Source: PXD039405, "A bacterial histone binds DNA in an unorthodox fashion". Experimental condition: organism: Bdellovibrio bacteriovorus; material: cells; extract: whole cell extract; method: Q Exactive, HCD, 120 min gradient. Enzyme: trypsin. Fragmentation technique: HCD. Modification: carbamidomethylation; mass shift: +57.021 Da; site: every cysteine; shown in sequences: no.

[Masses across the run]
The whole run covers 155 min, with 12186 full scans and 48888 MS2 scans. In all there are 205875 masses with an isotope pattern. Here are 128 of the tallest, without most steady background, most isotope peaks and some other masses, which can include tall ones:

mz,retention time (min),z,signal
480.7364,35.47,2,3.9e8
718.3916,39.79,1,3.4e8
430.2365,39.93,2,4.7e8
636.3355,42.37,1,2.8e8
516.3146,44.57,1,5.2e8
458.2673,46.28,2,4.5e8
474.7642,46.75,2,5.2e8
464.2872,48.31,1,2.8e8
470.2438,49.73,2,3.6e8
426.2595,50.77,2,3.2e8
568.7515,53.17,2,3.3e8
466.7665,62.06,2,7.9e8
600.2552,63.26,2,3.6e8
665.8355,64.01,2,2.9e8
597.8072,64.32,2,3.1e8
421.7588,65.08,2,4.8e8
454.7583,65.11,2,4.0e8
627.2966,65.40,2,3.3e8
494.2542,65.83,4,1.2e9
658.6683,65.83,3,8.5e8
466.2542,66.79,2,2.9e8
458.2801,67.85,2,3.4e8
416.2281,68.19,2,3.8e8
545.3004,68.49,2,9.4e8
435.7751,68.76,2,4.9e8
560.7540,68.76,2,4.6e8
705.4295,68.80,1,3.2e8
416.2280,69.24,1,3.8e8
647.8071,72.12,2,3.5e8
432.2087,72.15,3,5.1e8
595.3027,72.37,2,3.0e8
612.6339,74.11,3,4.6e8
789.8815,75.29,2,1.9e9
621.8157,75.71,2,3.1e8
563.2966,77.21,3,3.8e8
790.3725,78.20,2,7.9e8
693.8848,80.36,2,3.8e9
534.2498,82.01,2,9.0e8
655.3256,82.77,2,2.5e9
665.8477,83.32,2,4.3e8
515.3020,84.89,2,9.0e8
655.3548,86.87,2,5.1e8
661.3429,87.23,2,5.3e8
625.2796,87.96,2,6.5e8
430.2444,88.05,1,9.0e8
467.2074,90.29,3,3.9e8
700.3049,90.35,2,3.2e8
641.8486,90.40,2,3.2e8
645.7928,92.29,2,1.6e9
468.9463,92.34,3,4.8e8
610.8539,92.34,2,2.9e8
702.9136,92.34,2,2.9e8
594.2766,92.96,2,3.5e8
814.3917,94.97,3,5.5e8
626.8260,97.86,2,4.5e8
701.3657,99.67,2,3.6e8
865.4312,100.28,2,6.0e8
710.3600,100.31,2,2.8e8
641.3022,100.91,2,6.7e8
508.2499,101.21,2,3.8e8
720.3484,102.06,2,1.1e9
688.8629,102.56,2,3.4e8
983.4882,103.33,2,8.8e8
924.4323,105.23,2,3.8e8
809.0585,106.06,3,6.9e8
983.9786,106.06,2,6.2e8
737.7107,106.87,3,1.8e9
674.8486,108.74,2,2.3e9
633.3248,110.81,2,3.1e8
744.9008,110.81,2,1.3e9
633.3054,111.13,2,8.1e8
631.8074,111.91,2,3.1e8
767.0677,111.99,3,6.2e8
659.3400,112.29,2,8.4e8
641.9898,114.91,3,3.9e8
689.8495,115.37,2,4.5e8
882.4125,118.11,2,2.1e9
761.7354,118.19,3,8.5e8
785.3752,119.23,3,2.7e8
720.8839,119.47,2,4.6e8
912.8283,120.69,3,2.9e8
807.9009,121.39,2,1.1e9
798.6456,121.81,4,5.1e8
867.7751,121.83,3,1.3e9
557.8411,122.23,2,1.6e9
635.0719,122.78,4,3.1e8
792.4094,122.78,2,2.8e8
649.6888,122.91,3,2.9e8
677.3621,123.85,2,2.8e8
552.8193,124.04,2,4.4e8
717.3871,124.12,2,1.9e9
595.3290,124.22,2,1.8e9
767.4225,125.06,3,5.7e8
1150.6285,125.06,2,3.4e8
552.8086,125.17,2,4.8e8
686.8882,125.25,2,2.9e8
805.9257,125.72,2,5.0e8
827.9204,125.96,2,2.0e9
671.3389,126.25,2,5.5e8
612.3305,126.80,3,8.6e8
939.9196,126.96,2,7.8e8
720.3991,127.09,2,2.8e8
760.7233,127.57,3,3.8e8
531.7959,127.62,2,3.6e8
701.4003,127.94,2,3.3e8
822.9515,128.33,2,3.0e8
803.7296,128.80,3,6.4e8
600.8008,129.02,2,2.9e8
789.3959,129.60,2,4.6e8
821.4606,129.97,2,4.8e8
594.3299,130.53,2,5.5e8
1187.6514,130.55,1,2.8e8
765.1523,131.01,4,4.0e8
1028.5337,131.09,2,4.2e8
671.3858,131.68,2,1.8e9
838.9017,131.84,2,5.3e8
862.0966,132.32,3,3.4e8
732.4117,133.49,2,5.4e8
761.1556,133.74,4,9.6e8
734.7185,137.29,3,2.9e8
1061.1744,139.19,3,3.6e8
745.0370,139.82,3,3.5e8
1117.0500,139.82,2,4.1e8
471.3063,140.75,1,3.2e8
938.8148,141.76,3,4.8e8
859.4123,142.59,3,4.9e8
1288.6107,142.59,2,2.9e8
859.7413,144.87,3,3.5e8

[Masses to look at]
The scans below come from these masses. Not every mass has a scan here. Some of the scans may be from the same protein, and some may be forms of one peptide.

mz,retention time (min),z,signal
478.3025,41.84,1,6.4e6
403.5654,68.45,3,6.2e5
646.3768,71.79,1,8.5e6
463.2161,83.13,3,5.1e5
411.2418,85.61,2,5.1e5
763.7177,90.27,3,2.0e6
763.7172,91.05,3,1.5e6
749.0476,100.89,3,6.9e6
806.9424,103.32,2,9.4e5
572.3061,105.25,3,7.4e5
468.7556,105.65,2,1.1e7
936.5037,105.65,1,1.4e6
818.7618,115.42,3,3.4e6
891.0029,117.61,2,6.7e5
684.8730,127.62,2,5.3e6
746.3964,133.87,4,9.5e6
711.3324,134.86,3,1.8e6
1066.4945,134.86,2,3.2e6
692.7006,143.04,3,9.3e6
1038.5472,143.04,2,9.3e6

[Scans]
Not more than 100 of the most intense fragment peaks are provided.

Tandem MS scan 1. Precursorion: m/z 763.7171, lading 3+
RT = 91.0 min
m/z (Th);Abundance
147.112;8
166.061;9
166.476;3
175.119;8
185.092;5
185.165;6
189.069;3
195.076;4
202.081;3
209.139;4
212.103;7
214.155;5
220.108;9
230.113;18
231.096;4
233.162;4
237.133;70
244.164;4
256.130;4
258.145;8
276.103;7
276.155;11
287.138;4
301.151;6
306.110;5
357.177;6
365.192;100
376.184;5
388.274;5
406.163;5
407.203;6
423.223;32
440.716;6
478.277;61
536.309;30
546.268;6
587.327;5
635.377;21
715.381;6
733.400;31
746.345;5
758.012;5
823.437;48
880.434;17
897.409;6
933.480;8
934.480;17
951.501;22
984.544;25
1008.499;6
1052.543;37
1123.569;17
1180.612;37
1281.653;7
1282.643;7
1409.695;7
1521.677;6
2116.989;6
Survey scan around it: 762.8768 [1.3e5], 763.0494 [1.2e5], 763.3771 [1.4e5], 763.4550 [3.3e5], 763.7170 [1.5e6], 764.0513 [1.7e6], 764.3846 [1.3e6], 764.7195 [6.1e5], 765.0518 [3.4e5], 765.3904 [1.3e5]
Fragment assignments: 147.112: y1, 276.155: y2, 423.223: y3, 536.309: y4, 635.377: y5, 823.437: y7, 951.501: y8, 1052.543: y9, 1123.569: y10, 1180.612: y11, 1281.653: y12, 1409.695: y13, 237.133: b2, 365.192: b3, 478.277: b4, 733.400: b7, 880.434: b8, 440.716: b8^2, 1008.499: b9, 258.145: y2-H2O, 933.480: y8-H2O, 934.480: y8-NH3, 715.381: b7-H2O, 546.268: b10-H2O^2, 209.139: a2, 185.092: int PS, 189.069: int GM, 212.103: int QT-H2O, 230.113: int QT, 256.130: int PSA, 276.103: int M[Oxidation]Q, 301.151: int ATQ, 306.110: int SAM[Oxidation]
Ranking: {"VHQIPSAM[Oxidation]QTGATQGMVLFEK": "99%"}

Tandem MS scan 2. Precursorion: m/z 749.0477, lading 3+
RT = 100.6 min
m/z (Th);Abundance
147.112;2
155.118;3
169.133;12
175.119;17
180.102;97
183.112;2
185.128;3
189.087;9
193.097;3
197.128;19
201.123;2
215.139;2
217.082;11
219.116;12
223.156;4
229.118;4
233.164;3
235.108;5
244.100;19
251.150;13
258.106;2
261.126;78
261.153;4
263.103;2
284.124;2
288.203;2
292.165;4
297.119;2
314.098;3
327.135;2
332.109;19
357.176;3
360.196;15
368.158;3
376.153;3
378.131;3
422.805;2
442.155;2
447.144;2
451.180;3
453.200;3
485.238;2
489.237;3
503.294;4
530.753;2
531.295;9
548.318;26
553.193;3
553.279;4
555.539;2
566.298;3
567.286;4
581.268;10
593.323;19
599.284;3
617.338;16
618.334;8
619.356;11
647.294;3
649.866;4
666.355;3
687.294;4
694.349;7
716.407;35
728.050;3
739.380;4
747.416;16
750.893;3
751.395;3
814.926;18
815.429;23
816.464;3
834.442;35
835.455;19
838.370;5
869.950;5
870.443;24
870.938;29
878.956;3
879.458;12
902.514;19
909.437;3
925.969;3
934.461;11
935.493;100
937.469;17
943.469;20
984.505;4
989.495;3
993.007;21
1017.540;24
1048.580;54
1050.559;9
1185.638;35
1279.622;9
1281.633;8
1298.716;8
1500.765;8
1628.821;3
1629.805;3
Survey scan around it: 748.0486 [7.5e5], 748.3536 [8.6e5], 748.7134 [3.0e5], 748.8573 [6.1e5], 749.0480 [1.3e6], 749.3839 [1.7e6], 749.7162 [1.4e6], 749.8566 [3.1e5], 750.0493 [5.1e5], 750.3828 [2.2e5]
Fragment assignments: 175.119: y1, 288.203: y2, 548.318: y4, 619.356: y5, 747.416: y7, 834.442: y8, 935.493: y9, 1048.580: y10, 1185.638: y11, 593.323: y11^2, 1298.716: y12, 649.866: y12^2, 1500.765: y14, 750.893: y14^2, 1628.821: y16, 814.926: y16^2, 878.956: y17^2, 943.469: y18^2, 993.007: y19^2, 261.126: b2, 360.196: b3, 489.237: b4, 599.284: b11^2, 531.295: y4-NH3, 869.950: y17-H2O^2, 870.443: y17-NH3^2, 934.461: y18-H2O^2, 984.505: y19-NH3^2, 197.128: b2-CH4SO, 189.087: int TS, 201.123: int VE-CO, 215.139: int IT, 223.156: int LH-CO, 229.118: int VE, 251.150: int LH, 258.106: int EQ, 357.176: int VEQ, 376.153: int M[Oxidation]VE, 751.395: y14^2 iso1, 815.429: y16^2 iso1, 870.938: y17-NH3^2 iso1
Ranking: {"LM[Oxidation]VEQGASDLHITSGAAPYLR": "99%"}
Another precursor seems to contribute: SEDFDSVVNTNLR, 2+, precursor 748.35. Ions: 217.082: b2, 332.109: b3, 503.294: y4, 617.338: y5, 716.407: y6, 1279.622: y11

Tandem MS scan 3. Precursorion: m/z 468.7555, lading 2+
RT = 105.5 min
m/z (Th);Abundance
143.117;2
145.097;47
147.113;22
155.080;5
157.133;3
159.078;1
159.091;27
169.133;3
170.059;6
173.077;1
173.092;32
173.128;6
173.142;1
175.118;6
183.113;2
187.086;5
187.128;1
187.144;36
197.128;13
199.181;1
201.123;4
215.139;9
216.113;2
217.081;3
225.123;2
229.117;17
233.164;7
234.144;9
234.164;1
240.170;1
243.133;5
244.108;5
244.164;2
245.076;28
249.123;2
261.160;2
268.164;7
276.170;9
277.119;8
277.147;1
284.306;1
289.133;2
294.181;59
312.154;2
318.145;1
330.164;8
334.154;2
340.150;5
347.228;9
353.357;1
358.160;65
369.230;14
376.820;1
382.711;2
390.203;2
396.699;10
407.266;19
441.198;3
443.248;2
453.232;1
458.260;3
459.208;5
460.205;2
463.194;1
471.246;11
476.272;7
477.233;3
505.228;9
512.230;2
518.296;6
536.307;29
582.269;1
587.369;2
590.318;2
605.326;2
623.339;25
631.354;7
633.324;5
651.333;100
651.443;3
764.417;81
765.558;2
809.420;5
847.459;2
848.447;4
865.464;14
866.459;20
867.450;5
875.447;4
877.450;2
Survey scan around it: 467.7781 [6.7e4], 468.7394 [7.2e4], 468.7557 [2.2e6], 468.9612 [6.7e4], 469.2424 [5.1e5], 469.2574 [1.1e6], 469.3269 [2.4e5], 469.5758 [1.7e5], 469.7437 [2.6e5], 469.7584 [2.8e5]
Fragment assignments: 147.113: y1, 294.181: y2, 407.266: y3, 536.307: y4, 651.333: y5, 764.417: y6, 382.711: y6^2, 865.464: y7, 173.092: b2, 276.170: y2-H2O, 518.296: y4-H2O, 633.324: y5-H2O, 847.459: y7-H2O, 155.080: b2-H2O, 268.164: b3-H2O, 512.230: b5-H2O, 145.097: a2, 187.144: int TI-CO, 197.128: int TI-H2O, 201.123: int ID-CO, 215.139: int TI, 217.081: int DE-CO, 225.123: int EL-H2O, 229.117: int ID, 233.164: int LF-CO, 243.133: int EL, 245.076: int DE, 261.160: int LF, 312.154: int TID-H2O, 330.164: int TID, 340.150: int IDE-H2O, 358.160: int IDE, 390.203: int ELF, 459.208: int TIDE, 471.246: int IDEL, 505.228: int DELF
Ranking: {"ATIDELFK": "99%"}
Another precursor seems to contribute: AGWFELSK, 2+, precursor 469.24. Ions: 234.144: y2, 347.228: y3, 476.272: y4, 623.339: y5, 809.420: y6

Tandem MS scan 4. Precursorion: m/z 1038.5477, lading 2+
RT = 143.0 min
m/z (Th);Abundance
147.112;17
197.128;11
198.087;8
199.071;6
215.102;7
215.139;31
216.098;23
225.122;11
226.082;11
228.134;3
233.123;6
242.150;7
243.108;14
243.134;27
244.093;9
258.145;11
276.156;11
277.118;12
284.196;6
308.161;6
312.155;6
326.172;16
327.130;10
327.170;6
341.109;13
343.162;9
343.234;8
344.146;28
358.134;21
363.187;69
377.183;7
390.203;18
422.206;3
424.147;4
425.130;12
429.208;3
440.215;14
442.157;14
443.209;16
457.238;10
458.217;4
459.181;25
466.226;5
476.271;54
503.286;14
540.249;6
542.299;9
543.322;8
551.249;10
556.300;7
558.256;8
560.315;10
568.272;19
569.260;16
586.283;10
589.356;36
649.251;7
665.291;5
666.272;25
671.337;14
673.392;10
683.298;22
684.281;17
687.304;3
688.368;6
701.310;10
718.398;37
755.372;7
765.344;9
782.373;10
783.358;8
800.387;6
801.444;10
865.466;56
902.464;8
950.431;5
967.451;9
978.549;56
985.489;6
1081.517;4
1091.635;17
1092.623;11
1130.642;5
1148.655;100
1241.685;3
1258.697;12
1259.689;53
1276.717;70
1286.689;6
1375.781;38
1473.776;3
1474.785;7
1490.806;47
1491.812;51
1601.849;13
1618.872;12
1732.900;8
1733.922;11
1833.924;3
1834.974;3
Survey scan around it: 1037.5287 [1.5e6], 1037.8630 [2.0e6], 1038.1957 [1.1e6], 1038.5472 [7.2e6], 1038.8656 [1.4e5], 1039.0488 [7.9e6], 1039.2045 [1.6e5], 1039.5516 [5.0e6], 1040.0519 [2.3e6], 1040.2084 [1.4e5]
Fragment assignments: 147.112: y1, 276.156: y2, 363.187: y3, 476.271: y4, 589.356: y5, 718.398: y6, 865.466: y7, 978.549: y8, 1091.635: y9, 1148.655: y10, 1276.717: y11, 1375.781: y12, 1490.806: y13, 1618.872: y14, 1732.900: y15, 243.134: b2, 586.283: b5, 701.310: b6, 258.145: y2-H2O, 1130.642: y10-H2O, 1258.697: y11-H2O, 1259.689: y11-NH3, 1473.776: y13-NH3, 1601.849: y14-NH3, 225.122: b2-H2O, 326.172: b3-H2O, 440.215: b4-H2O, 568.272: b5-H2O, 569.260: b5-NH3, 683.298: b6-H2O, 684.281: b6-NH3, 782.373: b7-H2O, 783.358: b7-NH3, 967.451: b9-H2O, 1081.517: b10-NH3, 215.139: a2, 198.087: int TN-H2O, 215.102: int DV, 216.098: int TN, 228.134: int VQ, 243.108: int NQ, 244.093: int QD, 277.118: int FE, 284.196: int GLL, 343.162: int QDV, 358.134: int NQD, 390.203: int LFE, 457.238: int LTNQ, 459.181: int TNQD, 503.286: int LLFE, 1491.812: y13 iso1
Ranking: {"ELTNQDVQGLLFEILSEK": "99%"}

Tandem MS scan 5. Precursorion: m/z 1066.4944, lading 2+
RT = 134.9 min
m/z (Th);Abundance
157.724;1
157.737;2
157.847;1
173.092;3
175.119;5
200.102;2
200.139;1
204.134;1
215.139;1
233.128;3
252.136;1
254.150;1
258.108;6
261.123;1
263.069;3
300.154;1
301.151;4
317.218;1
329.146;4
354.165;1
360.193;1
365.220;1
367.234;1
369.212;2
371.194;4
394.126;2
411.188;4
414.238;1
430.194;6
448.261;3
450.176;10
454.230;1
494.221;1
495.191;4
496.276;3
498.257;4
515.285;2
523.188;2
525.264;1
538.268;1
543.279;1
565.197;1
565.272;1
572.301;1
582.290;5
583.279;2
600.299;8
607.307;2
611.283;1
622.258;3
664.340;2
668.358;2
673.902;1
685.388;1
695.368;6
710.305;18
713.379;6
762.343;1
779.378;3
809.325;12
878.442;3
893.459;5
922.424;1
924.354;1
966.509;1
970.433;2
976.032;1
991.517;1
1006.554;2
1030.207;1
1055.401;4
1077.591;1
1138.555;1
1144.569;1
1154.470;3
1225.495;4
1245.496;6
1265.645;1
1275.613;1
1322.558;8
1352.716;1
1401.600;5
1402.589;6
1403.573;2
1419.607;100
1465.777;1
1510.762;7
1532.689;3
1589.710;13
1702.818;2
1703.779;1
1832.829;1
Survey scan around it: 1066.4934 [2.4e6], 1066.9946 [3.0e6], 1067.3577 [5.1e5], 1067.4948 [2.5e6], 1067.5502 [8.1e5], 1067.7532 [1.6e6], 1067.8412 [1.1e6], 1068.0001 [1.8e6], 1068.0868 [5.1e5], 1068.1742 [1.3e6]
Fragment assignments: 175.119: y1, 450.176: y3, 565.197: y4, 809.325: y6, 924.354: y7, 1055.401: y8, 1154.470: y9, 1225.495: y10, 1322.558: y11, 1419.607: y12, 710.305: y12^2, 1532.689: y13, 1589.710: y14, 173.092: b2, 301.151: b3, 430.194: b4, 543.279: b5, 600.299: b6, 713.379: b7, 1077.591: b11, 1401.600: y12-H2O, 1402.589: y12-NH3, 525.264: b5-H2O, 582.290: b6-H2O, 583.279: b6-NH3, 695.368: b7-H2O, 515.285: a5, 572.301: a6, 685.388: a7, 200.102: int AQ, 258.108: int QE, 300.154: int ELG, 329.146: int AQE, 365.220: int GLPP, 371.194: int QEL, 611.283: int PPAVMD
Ranking: {"TAQELGLPPAVMDMIDCDR": "99%"}

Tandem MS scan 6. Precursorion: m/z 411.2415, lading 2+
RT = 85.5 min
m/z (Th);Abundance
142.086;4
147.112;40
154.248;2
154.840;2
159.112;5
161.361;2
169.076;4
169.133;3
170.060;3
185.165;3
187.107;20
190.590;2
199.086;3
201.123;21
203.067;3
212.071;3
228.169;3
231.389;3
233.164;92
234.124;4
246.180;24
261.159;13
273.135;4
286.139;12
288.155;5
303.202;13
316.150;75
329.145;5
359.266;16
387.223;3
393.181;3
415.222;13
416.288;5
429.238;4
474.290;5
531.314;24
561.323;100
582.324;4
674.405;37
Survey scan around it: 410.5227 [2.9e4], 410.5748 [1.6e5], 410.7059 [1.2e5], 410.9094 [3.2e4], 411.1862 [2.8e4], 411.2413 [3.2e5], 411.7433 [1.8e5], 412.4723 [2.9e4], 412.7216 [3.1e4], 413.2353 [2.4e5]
Fragment assignments: 147.112: y1, 246.180: y2, 359.266: y3, 474.290: y4, 561.323: y5, 674.405: y6, 261.159: b2, 228.169: y2-H2O, 233.164: a2, 201.123: int IS, 203.067: int SD, 316.150: int ISD
Ranking: {"FISDLVK": "99%"}

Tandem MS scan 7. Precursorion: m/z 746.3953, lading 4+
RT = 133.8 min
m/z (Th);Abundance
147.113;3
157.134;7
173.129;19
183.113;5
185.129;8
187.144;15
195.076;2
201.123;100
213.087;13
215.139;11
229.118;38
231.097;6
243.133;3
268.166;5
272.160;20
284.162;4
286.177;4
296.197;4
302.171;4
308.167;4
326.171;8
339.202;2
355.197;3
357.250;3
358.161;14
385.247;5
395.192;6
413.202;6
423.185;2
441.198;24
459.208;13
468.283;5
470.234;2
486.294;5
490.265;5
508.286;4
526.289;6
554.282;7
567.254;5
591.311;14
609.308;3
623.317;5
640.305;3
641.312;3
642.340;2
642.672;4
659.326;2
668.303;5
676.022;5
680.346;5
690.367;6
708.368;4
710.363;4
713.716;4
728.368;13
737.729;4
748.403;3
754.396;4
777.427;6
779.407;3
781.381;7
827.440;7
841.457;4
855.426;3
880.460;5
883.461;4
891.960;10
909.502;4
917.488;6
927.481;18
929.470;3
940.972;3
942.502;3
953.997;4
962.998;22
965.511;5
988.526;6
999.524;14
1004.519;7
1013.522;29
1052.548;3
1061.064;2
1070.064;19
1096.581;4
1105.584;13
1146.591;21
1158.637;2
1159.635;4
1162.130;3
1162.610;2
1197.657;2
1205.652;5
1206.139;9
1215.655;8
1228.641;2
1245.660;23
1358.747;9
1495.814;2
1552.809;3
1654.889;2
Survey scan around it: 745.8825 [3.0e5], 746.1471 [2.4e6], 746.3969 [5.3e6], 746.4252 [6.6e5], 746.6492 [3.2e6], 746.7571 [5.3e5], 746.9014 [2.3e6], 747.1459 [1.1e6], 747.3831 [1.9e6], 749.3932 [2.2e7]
Fragment assignments: 147.113: y1, 490.265: y5, 591.311: y6, 728.368: y7, 841.457: y8, 942.502: y9, 999.524: y10, 1146.591: y11, 1245.660: y12, 1358.747: y13, 1495.814: y14, 748.403: y14^2, 1552.809: y15, 827.440: y16^2, 891.960: y17^2, 927.481: y18^2, 962.998: y19^2, 642.340: y19^3, 1013.522: y20^2, 676.022: y20^3, 1070.064: y21^2, 713.716: y21^3, 1105.584: y22^2, 1162.130: y23^2, 1205.652: y24^2, 229.118: b2, 358.161: b3, 459.208: b4, 659.326: b6, 272.160: y3-NH3, 710.363: y7-H2O, 1228.641: y12-NH3, 953.997: y19-H2O^2, 1004.519: y20-H2O^2, 1061.064: y21-H2O^2, 1096.581: y22-H2O^2, 441.198: b4-H2O, 554.282: b5-H2O, 641.312: b6-H2O, 754.396: b7-H2O, 201.123: a2, 157.134: int LA-CO, 185.129: int LA, 187.144: int TI-CO, 213.087: int ET-H2O, 215.139: int TI, 231.097: int ET, 243.133: int LE, 268.166: int ALT-H2O, 284.162: int TIS-H2O, 286.177: int ALT, 302.171: int TIS, 385.247: int ISLA, 642.672: y19^3 iso1
Ranking: {"DLETISLALTAAETGHIVFGTLHTNSAAK isolated at M+1": "99%"}

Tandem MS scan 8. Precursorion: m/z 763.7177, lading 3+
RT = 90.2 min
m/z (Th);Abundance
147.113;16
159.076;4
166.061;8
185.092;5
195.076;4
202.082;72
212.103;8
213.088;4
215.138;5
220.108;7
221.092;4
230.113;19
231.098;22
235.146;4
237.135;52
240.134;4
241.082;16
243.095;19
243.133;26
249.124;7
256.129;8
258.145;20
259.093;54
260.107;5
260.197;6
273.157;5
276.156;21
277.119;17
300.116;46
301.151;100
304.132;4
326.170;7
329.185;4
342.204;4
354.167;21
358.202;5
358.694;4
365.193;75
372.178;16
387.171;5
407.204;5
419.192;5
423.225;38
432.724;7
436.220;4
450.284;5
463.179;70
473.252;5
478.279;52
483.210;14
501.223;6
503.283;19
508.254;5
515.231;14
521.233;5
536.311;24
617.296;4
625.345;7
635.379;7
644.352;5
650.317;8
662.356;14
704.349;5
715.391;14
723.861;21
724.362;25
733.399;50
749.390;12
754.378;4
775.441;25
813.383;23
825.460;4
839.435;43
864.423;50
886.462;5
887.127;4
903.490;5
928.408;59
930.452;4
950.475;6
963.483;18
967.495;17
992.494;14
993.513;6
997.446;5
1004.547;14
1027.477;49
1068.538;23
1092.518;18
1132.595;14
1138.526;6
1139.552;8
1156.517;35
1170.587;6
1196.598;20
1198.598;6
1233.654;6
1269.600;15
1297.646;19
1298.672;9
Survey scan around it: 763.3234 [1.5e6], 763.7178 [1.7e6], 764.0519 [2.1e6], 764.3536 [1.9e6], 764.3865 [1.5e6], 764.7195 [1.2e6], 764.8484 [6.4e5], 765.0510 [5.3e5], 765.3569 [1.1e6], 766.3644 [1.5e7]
The same precursor as scan 1. A modification may sit on another residue here, which would move the fragments between the two sites. The peaks in common include scan 1's b3, b4, b7, y1, y2, y3, y4 and y5.
Fragment assignments: 147.113: y1, 276.156: y2, 423.225: y3, 536.311: y4, 635.379: y5, 839.435: y7, 967.495: y8, 1068.538: y9, 1196.598: y11, 1297.646: y12, 237.135: b2, 365.193: b3, 478.279: b4, 662.356: b6, 733.399: b7, 432.724: b8^2, 992.494: b9, 754.378: b15^2, 258.145: y2-H2O, 775.441: y7-CH4SO, 903.490: y8-CH4SO, 950.475: y8-NH3, 1004.547: y9-CH4SO, 1132.595: y11-CH4SO, 1233.654: y12-CH4SO, 704.349: y13-H2O^2, 644.352: b6-H2O, 715.391: b7-H2O, 358.202: b7-H2O^2, 358.694: b7-NH3^2, 450.284: a4, 212.103: int TGA-H2O, 230.113: int TGA, 256.129: int PSA, 301.151: int ATQ, 304.132: int GM[Oxidation]V, 387.171: int PSAM, 515.231: int PSAMQ
Ranking: {"VHQIPSAMQTGATQGM[Oxidation]VLFEK": "99%"}
Another precursor seems to contribute: EEIEVDYM[Oxidation]GGEIK, 2+, precursor 764.35. Ions: 259.093: b2, 260.197: y2, 372.178: b3, 501.223: b4, 503.283: y5, 650.317: y6, 813.383: y7, 928.408: y8, 1027.477: y9, 1156.517: y10, 1269.600: y11

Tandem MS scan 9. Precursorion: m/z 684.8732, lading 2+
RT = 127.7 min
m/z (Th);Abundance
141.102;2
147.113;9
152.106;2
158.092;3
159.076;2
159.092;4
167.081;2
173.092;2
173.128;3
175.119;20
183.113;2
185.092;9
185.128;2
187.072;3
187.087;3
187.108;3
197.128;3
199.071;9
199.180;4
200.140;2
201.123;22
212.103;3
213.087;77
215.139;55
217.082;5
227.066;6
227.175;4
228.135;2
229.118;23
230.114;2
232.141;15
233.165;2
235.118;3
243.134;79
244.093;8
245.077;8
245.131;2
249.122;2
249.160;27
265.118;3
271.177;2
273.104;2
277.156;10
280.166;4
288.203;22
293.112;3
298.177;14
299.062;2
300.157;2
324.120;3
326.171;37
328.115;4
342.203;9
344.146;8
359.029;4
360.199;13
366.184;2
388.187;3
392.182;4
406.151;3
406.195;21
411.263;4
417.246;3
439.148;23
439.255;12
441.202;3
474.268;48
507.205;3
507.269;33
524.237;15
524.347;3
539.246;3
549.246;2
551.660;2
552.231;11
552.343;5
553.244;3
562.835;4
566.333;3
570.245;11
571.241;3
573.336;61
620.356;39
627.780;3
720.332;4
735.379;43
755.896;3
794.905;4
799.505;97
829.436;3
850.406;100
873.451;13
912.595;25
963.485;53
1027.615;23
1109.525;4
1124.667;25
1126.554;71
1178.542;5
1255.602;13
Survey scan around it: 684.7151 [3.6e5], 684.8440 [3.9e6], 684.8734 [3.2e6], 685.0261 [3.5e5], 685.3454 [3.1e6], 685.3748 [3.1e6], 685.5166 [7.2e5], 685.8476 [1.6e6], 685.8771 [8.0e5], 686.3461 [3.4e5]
Fragment assignments: 175.119: y1, 288.203: y2, 417.246: y3, 474.268: y4, 573.336: y5, 799.505: y7, 912.595: y8, 1027.615: y9, 1124.667: y10, 562.835: y10^2, 620.356: y11^2, 245.077: b2, 570.245: b5, 158.092: y1-NH3, 271.177: y2-NH3, 227.066: b2-H2O, 324.120: b3-H2O, 439.148: b4-H2O, 552.231: b5-H2O, 217.082: a2, 300.157: int GEL, 326.171: int PDI, 328.115: int DPD, 342.203: int DIL, 439.255: int PDIL, 441.202: int DPDI, 552.343: int PDILL
Ranking: {"EDPDILLVGELR": "99%"}

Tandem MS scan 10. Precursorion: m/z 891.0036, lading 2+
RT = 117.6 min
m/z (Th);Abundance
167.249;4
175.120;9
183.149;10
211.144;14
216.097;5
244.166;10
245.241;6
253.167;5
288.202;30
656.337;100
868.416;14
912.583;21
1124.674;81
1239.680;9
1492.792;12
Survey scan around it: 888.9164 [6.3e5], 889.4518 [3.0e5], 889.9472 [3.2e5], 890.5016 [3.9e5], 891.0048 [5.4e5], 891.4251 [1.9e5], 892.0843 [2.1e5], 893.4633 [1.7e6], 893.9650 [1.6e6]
Fragment assignments: 175.120: y1, 288.202: y2, 912.583: y8, 1124.674: y10, 1239.680: y11, 656.337: b6, 868.416: b8, 1492.792: b14
Ranking: {"AALREDPDILLVGELR isolated at M+1": "90%"}

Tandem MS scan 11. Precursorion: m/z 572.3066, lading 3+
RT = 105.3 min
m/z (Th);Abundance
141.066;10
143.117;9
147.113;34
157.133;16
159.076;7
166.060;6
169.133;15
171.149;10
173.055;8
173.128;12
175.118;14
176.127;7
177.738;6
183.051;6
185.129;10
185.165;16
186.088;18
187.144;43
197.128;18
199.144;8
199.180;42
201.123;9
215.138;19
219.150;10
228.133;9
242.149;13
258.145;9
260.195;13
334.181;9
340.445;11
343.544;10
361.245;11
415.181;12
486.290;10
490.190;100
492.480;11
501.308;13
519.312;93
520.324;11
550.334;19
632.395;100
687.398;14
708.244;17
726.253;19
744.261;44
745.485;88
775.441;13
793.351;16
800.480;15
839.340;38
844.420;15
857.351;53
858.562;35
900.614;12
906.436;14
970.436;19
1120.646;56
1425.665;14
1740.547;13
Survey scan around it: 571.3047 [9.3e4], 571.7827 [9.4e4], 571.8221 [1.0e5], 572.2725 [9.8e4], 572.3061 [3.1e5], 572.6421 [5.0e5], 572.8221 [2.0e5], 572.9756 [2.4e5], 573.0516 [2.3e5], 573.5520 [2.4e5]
Fragment assignments: 147.113: y1, 260.195: y2, 361.245: y3, 519.312: y5, 632.395: y6, 745.485: y7, 858.562: y8, 744.261: b7, 857.351: b8, 970.436: b9, 501.308: y5-H2O, 726.253: b7-H2O, 793.351: b8-CH4SO, 839.340: b8-H2O, 906.436: b9-CH4SO, 141.066: int GT-H2O, 159.076: int GT, 173.055: int GD, 187.144: int TI-CO, 197.128: int TI-H2O, 215.138: int TI
Ranking: {"EM[Oxidation]HGGDTIIILGTTLK": "99%"}

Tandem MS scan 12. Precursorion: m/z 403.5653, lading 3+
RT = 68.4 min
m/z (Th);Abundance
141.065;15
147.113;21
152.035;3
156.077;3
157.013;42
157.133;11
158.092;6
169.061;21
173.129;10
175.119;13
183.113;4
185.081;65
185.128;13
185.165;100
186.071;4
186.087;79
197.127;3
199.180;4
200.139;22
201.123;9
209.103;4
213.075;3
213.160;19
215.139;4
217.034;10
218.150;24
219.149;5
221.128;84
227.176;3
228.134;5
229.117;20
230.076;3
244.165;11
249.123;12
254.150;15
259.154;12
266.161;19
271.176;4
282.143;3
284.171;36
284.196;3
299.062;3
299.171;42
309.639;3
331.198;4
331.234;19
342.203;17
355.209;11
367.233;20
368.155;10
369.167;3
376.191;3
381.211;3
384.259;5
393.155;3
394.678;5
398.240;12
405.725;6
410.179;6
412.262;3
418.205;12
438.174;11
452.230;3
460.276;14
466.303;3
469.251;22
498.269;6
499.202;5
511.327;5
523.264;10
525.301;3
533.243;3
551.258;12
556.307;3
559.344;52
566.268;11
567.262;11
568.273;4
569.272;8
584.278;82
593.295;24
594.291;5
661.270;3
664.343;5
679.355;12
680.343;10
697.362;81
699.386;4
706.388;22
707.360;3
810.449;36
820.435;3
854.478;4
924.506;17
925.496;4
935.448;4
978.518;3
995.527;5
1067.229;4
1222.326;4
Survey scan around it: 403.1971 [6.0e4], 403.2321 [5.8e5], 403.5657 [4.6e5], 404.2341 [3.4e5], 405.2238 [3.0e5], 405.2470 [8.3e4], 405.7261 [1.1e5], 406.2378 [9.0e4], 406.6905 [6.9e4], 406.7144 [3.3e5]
Fragment assignments: 147.113: y1, 284.171: y2, 355.209: y3, 469.251: y4, 584.278: y5, 697.362: y6, 810.449: y7, 405.725: y7^2, 995.527: y9, 498.269: y9^2, 213.160: b2, 284.196: b3, 398.240: b4, 511.327: b5, 924.506: b9, 266.161: y2-H2O, 452.230: y4-NH3, 566.268: y5-H2O, 679.355: y6-H2O, 680.343: y6-NH3, 381.211: b4-NH3, 185.165: a2, 299.171: int IAN, 342.203: int LLD, 438.174: int DNAH
Ranking: {"VIANLLDNAHK isolated at M+1": "99%"}

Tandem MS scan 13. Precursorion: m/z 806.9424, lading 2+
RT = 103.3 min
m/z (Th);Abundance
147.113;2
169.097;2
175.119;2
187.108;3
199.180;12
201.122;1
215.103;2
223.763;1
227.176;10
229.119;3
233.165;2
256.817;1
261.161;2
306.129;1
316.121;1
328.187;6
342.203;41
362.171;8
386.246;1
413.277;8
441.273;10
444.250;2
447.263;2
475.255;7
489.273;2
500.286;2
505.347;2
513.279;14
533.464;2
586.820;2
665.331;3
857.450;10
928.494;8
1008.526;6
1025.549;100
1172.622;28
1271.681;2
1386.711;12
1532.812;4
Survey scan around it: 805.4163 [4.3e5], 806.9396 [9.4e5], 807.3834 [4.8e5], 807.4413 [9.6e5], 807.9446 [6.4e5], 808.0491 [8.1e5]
Fragment assignments: 175.119: y1, 857.450: y7, 928.494: y8, 1025.549: y9, 513.279: y9^2, 1172.622: y10, 586.820: y10^2, 1271.681: y11, 1386.711: y12, 227.176: b2, 342.203: b3, 441.273: b4, 1008.526: y9-NH3, 199.180: a2, 413.277: a4, 169.097: int PA, 187.108: int DV-CO, 201.122: int ID-CO, 215.103: int DV, 229.119: int ID, 328.187: int IDV, 362.171: int DVF, 475.255: int IDVF
Ranking: {"IIDVFPAGQQQQIR": "99%"}

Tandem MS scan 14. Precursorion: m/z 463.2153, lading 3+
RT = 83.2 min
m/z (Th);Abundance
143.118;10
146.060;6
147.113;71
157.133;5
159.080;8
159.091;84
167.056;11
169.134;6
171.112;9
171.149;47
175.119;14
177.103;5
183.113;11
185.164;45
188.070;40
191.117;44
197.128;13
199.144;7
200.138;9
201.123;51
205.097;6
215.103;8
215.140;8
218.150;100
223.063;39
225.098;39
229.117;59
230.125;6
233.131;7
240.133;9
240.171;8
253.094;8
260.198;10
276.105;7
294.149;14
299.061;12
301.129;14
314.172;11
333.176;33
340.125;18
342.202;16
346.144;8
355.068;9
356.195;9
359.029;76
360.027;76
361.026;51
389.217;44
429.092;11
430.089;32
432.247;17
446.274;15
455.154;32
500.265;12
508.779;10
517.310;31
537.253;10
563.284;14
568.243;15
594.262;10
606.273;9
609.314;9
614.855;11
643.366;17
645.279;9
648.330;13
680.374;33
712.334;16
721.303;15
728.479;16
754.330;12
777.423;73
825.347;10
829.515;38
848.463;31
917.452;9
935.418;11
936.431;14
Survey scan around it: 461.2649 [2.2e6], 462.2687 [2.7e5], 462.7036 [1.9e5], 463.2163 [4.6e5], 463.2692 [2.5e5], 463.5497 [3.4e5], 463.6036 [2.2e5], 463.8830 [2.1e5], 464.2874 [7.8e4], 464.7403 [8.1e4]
Fragment assignments: 147.113: y1, 218.150: y2, 333.176: y3, 432.247: y4, 563.284: y5, 935.418: y8, 229.117: b2, 568.243: b5, 754.330: b6, 825.347: b7, 200.138: y2-H2O, 201.123: a2, 340.125: int DSH, 346.144: int MVD, 455.154: int DSHD, 159.091: imm W
Ranking: {"LDSHDWAMVDAK": "99%"}

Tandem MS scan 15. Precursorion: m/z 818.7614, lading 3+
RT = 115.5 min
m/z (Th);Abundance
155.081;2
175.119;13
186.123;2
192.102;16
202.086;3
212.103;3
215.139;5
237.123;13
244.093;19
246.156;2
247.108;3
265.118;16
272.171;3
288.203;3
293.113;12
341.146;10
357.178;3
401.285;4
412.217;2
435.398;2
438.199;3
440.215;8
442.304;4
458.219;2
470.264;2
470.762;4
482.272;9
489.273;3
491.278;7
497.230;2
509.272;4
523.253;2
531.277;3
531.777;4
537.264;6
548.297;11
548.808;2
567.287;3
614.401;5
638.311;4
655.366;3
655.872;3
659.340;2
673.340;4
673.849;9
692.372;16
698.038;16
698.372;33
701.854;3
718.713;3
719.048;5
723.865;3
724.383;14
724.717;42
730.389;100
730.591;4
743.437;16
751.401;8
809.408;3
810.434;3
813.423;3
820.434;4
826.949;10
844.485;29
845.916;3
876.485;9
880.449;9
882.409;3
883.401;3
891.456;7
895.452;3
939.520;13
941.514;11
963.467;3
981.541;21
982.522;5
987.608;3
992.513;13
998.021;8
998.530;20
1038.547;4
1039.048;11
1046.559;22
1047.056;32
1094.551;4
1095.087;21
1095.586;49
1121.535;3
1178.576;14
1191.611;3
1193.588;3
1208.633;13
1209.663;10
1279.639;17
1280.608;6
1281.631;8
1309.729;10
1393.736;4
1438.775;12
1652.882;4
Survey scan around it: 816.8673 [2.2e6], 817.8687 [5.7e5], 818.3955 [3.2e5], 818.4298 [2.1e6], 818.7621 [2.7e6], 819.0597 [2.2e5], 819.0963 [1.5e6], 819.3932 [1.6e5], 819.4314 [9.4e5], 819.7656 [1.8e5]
Fragment assignments: 175.119: y1, 288.203: y2, 401.285: y3, 614.401: y5, 743.437: y6, 844.485: y7, 981.541: y8, 491.278: y8^2, 1095.586: y9, 548.297: y9^2, 1309.729: y11, 655.366: y11^2, 1438.775: y12, 1652.882: y14, 826.949: y14^2, 876.485: y15^2, 998.021: y18^2, 1046.559: y19^2, 698.038: y19^3, 1095.087: y20^2, 730.389: y20^3, 265.118: b2, 482.272: y8-H2O^2, 247.108: b2-H2O, 237.123: a2, 212.103: int PGG, 244.093: int GGE, 341.146: int PGGE, 438.199: int PPGGE, 440.215: int PGGEV, 537.264: int PPGGEV, 655.872: y11^2 iso1, 698.372: y19^3 iso1, 998.530: y18^2 iso1, 1047.056: y19^2 iso1
Ranking: {"YTPPGGEVTIETINHTENVIIR isolated at M+1": "99%"}

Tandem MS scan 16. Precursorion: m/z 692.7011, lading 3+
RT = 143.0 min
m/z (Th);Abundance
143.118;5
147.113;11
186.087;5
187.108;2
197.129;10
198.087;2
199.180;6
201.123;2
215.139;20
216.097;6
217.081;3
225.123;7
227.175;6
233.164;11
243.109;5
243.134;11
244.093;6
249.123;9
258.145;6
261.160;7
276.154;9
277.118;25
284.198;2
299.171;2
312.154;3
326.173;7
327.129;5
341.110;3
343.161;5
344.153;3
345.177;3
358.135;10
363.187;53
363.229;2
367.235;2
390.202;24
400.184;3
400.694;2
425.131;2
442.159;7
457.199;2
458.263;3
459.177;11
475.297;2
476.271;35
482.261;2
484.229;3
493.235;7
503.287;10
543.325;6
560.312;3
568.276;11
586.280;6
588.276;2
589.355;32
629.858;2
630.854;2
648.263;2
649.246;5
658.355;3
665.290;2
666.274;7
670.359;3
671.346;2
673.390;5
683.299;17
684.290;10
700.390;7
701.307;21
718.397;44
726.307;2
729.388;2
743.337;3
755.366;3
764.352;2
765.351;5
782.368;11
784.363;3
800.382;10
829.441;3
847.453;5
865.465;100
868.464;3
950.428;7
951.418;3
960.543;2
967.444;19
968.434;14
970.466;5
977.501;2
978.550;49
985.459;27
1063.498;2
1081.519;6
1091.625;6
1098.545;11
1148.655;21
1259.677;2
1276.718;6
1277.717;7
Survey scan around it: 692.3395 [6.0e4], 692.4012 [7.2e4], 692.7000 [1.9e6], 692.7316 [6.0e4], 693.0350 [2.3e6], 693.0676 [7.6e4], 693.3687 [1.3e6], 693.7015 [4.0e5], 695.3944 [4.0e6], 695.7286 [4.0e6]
Same neutral mass as scan 4, at another charge and at about the same time. Recurring here: that scan's y4, y5, y6, y7, y8, y9, y10 and y11.
Fragment assignments: 147.113: y1, 276.154: y2, 363.187: y3, 476.271: y4, 589.355: y5, 718.397: y6, 865.465: y7, 978.550: y8, 1091.625: y9, 1148.655: y10, 1276.718: y11, 243.134: b2, 586.280: b5, 701.307: b6, 800.382: b7, 985.459: b9, 1098.545: b10, 258.145: y2-H2O, 345.177: y3-H2O, 458.263: y4-H2O, 700.390: y6-H2O, 847.453: y7-H2O, 960.543: y8-H2O, 1259.677: y11-NH3, 629.858: y11-H2O^2, 225.123: b2-H2O, 326.173: b3-H2O, 568.276: b5-H2O, 683.299: b6-H2O, 684.290: b6-NH3, 782.368: b7-H2O, 967.444: b9-H2O, 968.434: b9-NH3, 1081.519: b10-NH3, 215.139: a2, 186.087: int QG, 198.087: int TN-H2O, 199.180: int LL-CO, 201.123: int LS, 216.097: int TN, 217.081: int SE, 227.175: int LL, 233.164: int LF-CO, 243.109: int NQ, 244.093: int QD, 249.123: int FE-CO, 261.160: int LF, 277.118: int FE, 284.198: int GLL, 299.171: int QGL, 343.161: int QDV, 358.135: int NQD, 390.202: int LFE, 400.184: int DVQG, 503.287: int LLFE, 1277.717: y11 iso1
Ranking: {"ELTNQDVQGLLFEILSEK": "99%"}

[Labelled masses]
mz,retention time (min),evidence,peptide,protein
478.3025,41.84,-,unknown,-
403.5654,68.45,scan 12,VIANLLDNAHK isolated at M+1,ragB
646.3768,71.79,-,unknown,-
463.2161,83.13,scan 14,LDSHDWAMVDAK,ragB
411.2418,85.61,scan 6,FISDLVK,ragB
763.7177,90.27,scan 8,VHQIPSAMQTGATQGM[Oxidation]VLFEK,pilT
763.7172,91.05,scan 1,VHQIPSAM[Oxidation]QTGATQGMVLFEK,pilT
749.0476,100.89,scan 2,LM[Oxidation]VEQGASDLHITSGAAPYLR,pilT
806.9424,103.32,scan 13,IIDVFPAGQQQQIR,pilT
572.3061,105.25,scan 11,EM[Oxidation]HGGDTIIILGTTLK,ragB
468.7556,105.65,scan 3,ATIDELFK,pilT
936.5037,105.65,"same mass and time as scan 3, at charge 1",ATIDELFK,pilT
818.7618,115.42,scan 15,YTPPGGEVTIETINHTENVIIR isolated at M+1,ragB
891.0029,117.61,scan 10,AALREDPDILLVGELR isolated at M+1,pilT
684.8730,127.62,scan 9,EDPDILLVGELR,pilT
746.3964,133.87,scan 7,DLETISLALTAAETGHIVFGTLHTNSAAK isolated at M+1,pilT
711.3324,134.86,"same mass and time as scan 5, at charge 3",TAQELGLPPAVMDMIDCDR,pilT
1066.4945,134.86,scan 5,TAQELGLPPAVMDMIDCDR,pilT
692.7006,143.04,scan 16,ELTNQDVQGLLFEILSEK,pilT
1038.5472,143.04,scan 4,ELTNQDVQGLLFEILSEK,pilT

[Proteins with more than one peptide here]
- Scans 1, 2, 3, 4, 5, 7, 8, 9, 10, 13 and 16: 9 peptides of Twitching motility protein (pilT, Q6MGS0). These scans cover residues 2-30, 42-59, 106-124, 192-236, 241-254 and 300-320 of its 367 residues.
- Scans 6, 11, 12, 14 and 15: 5 peptides of histidine kinase (ragB, Q6MHZ1). These scans cover residues 133-148, 323-329, 350-361 and 366-398 of its 470 residues.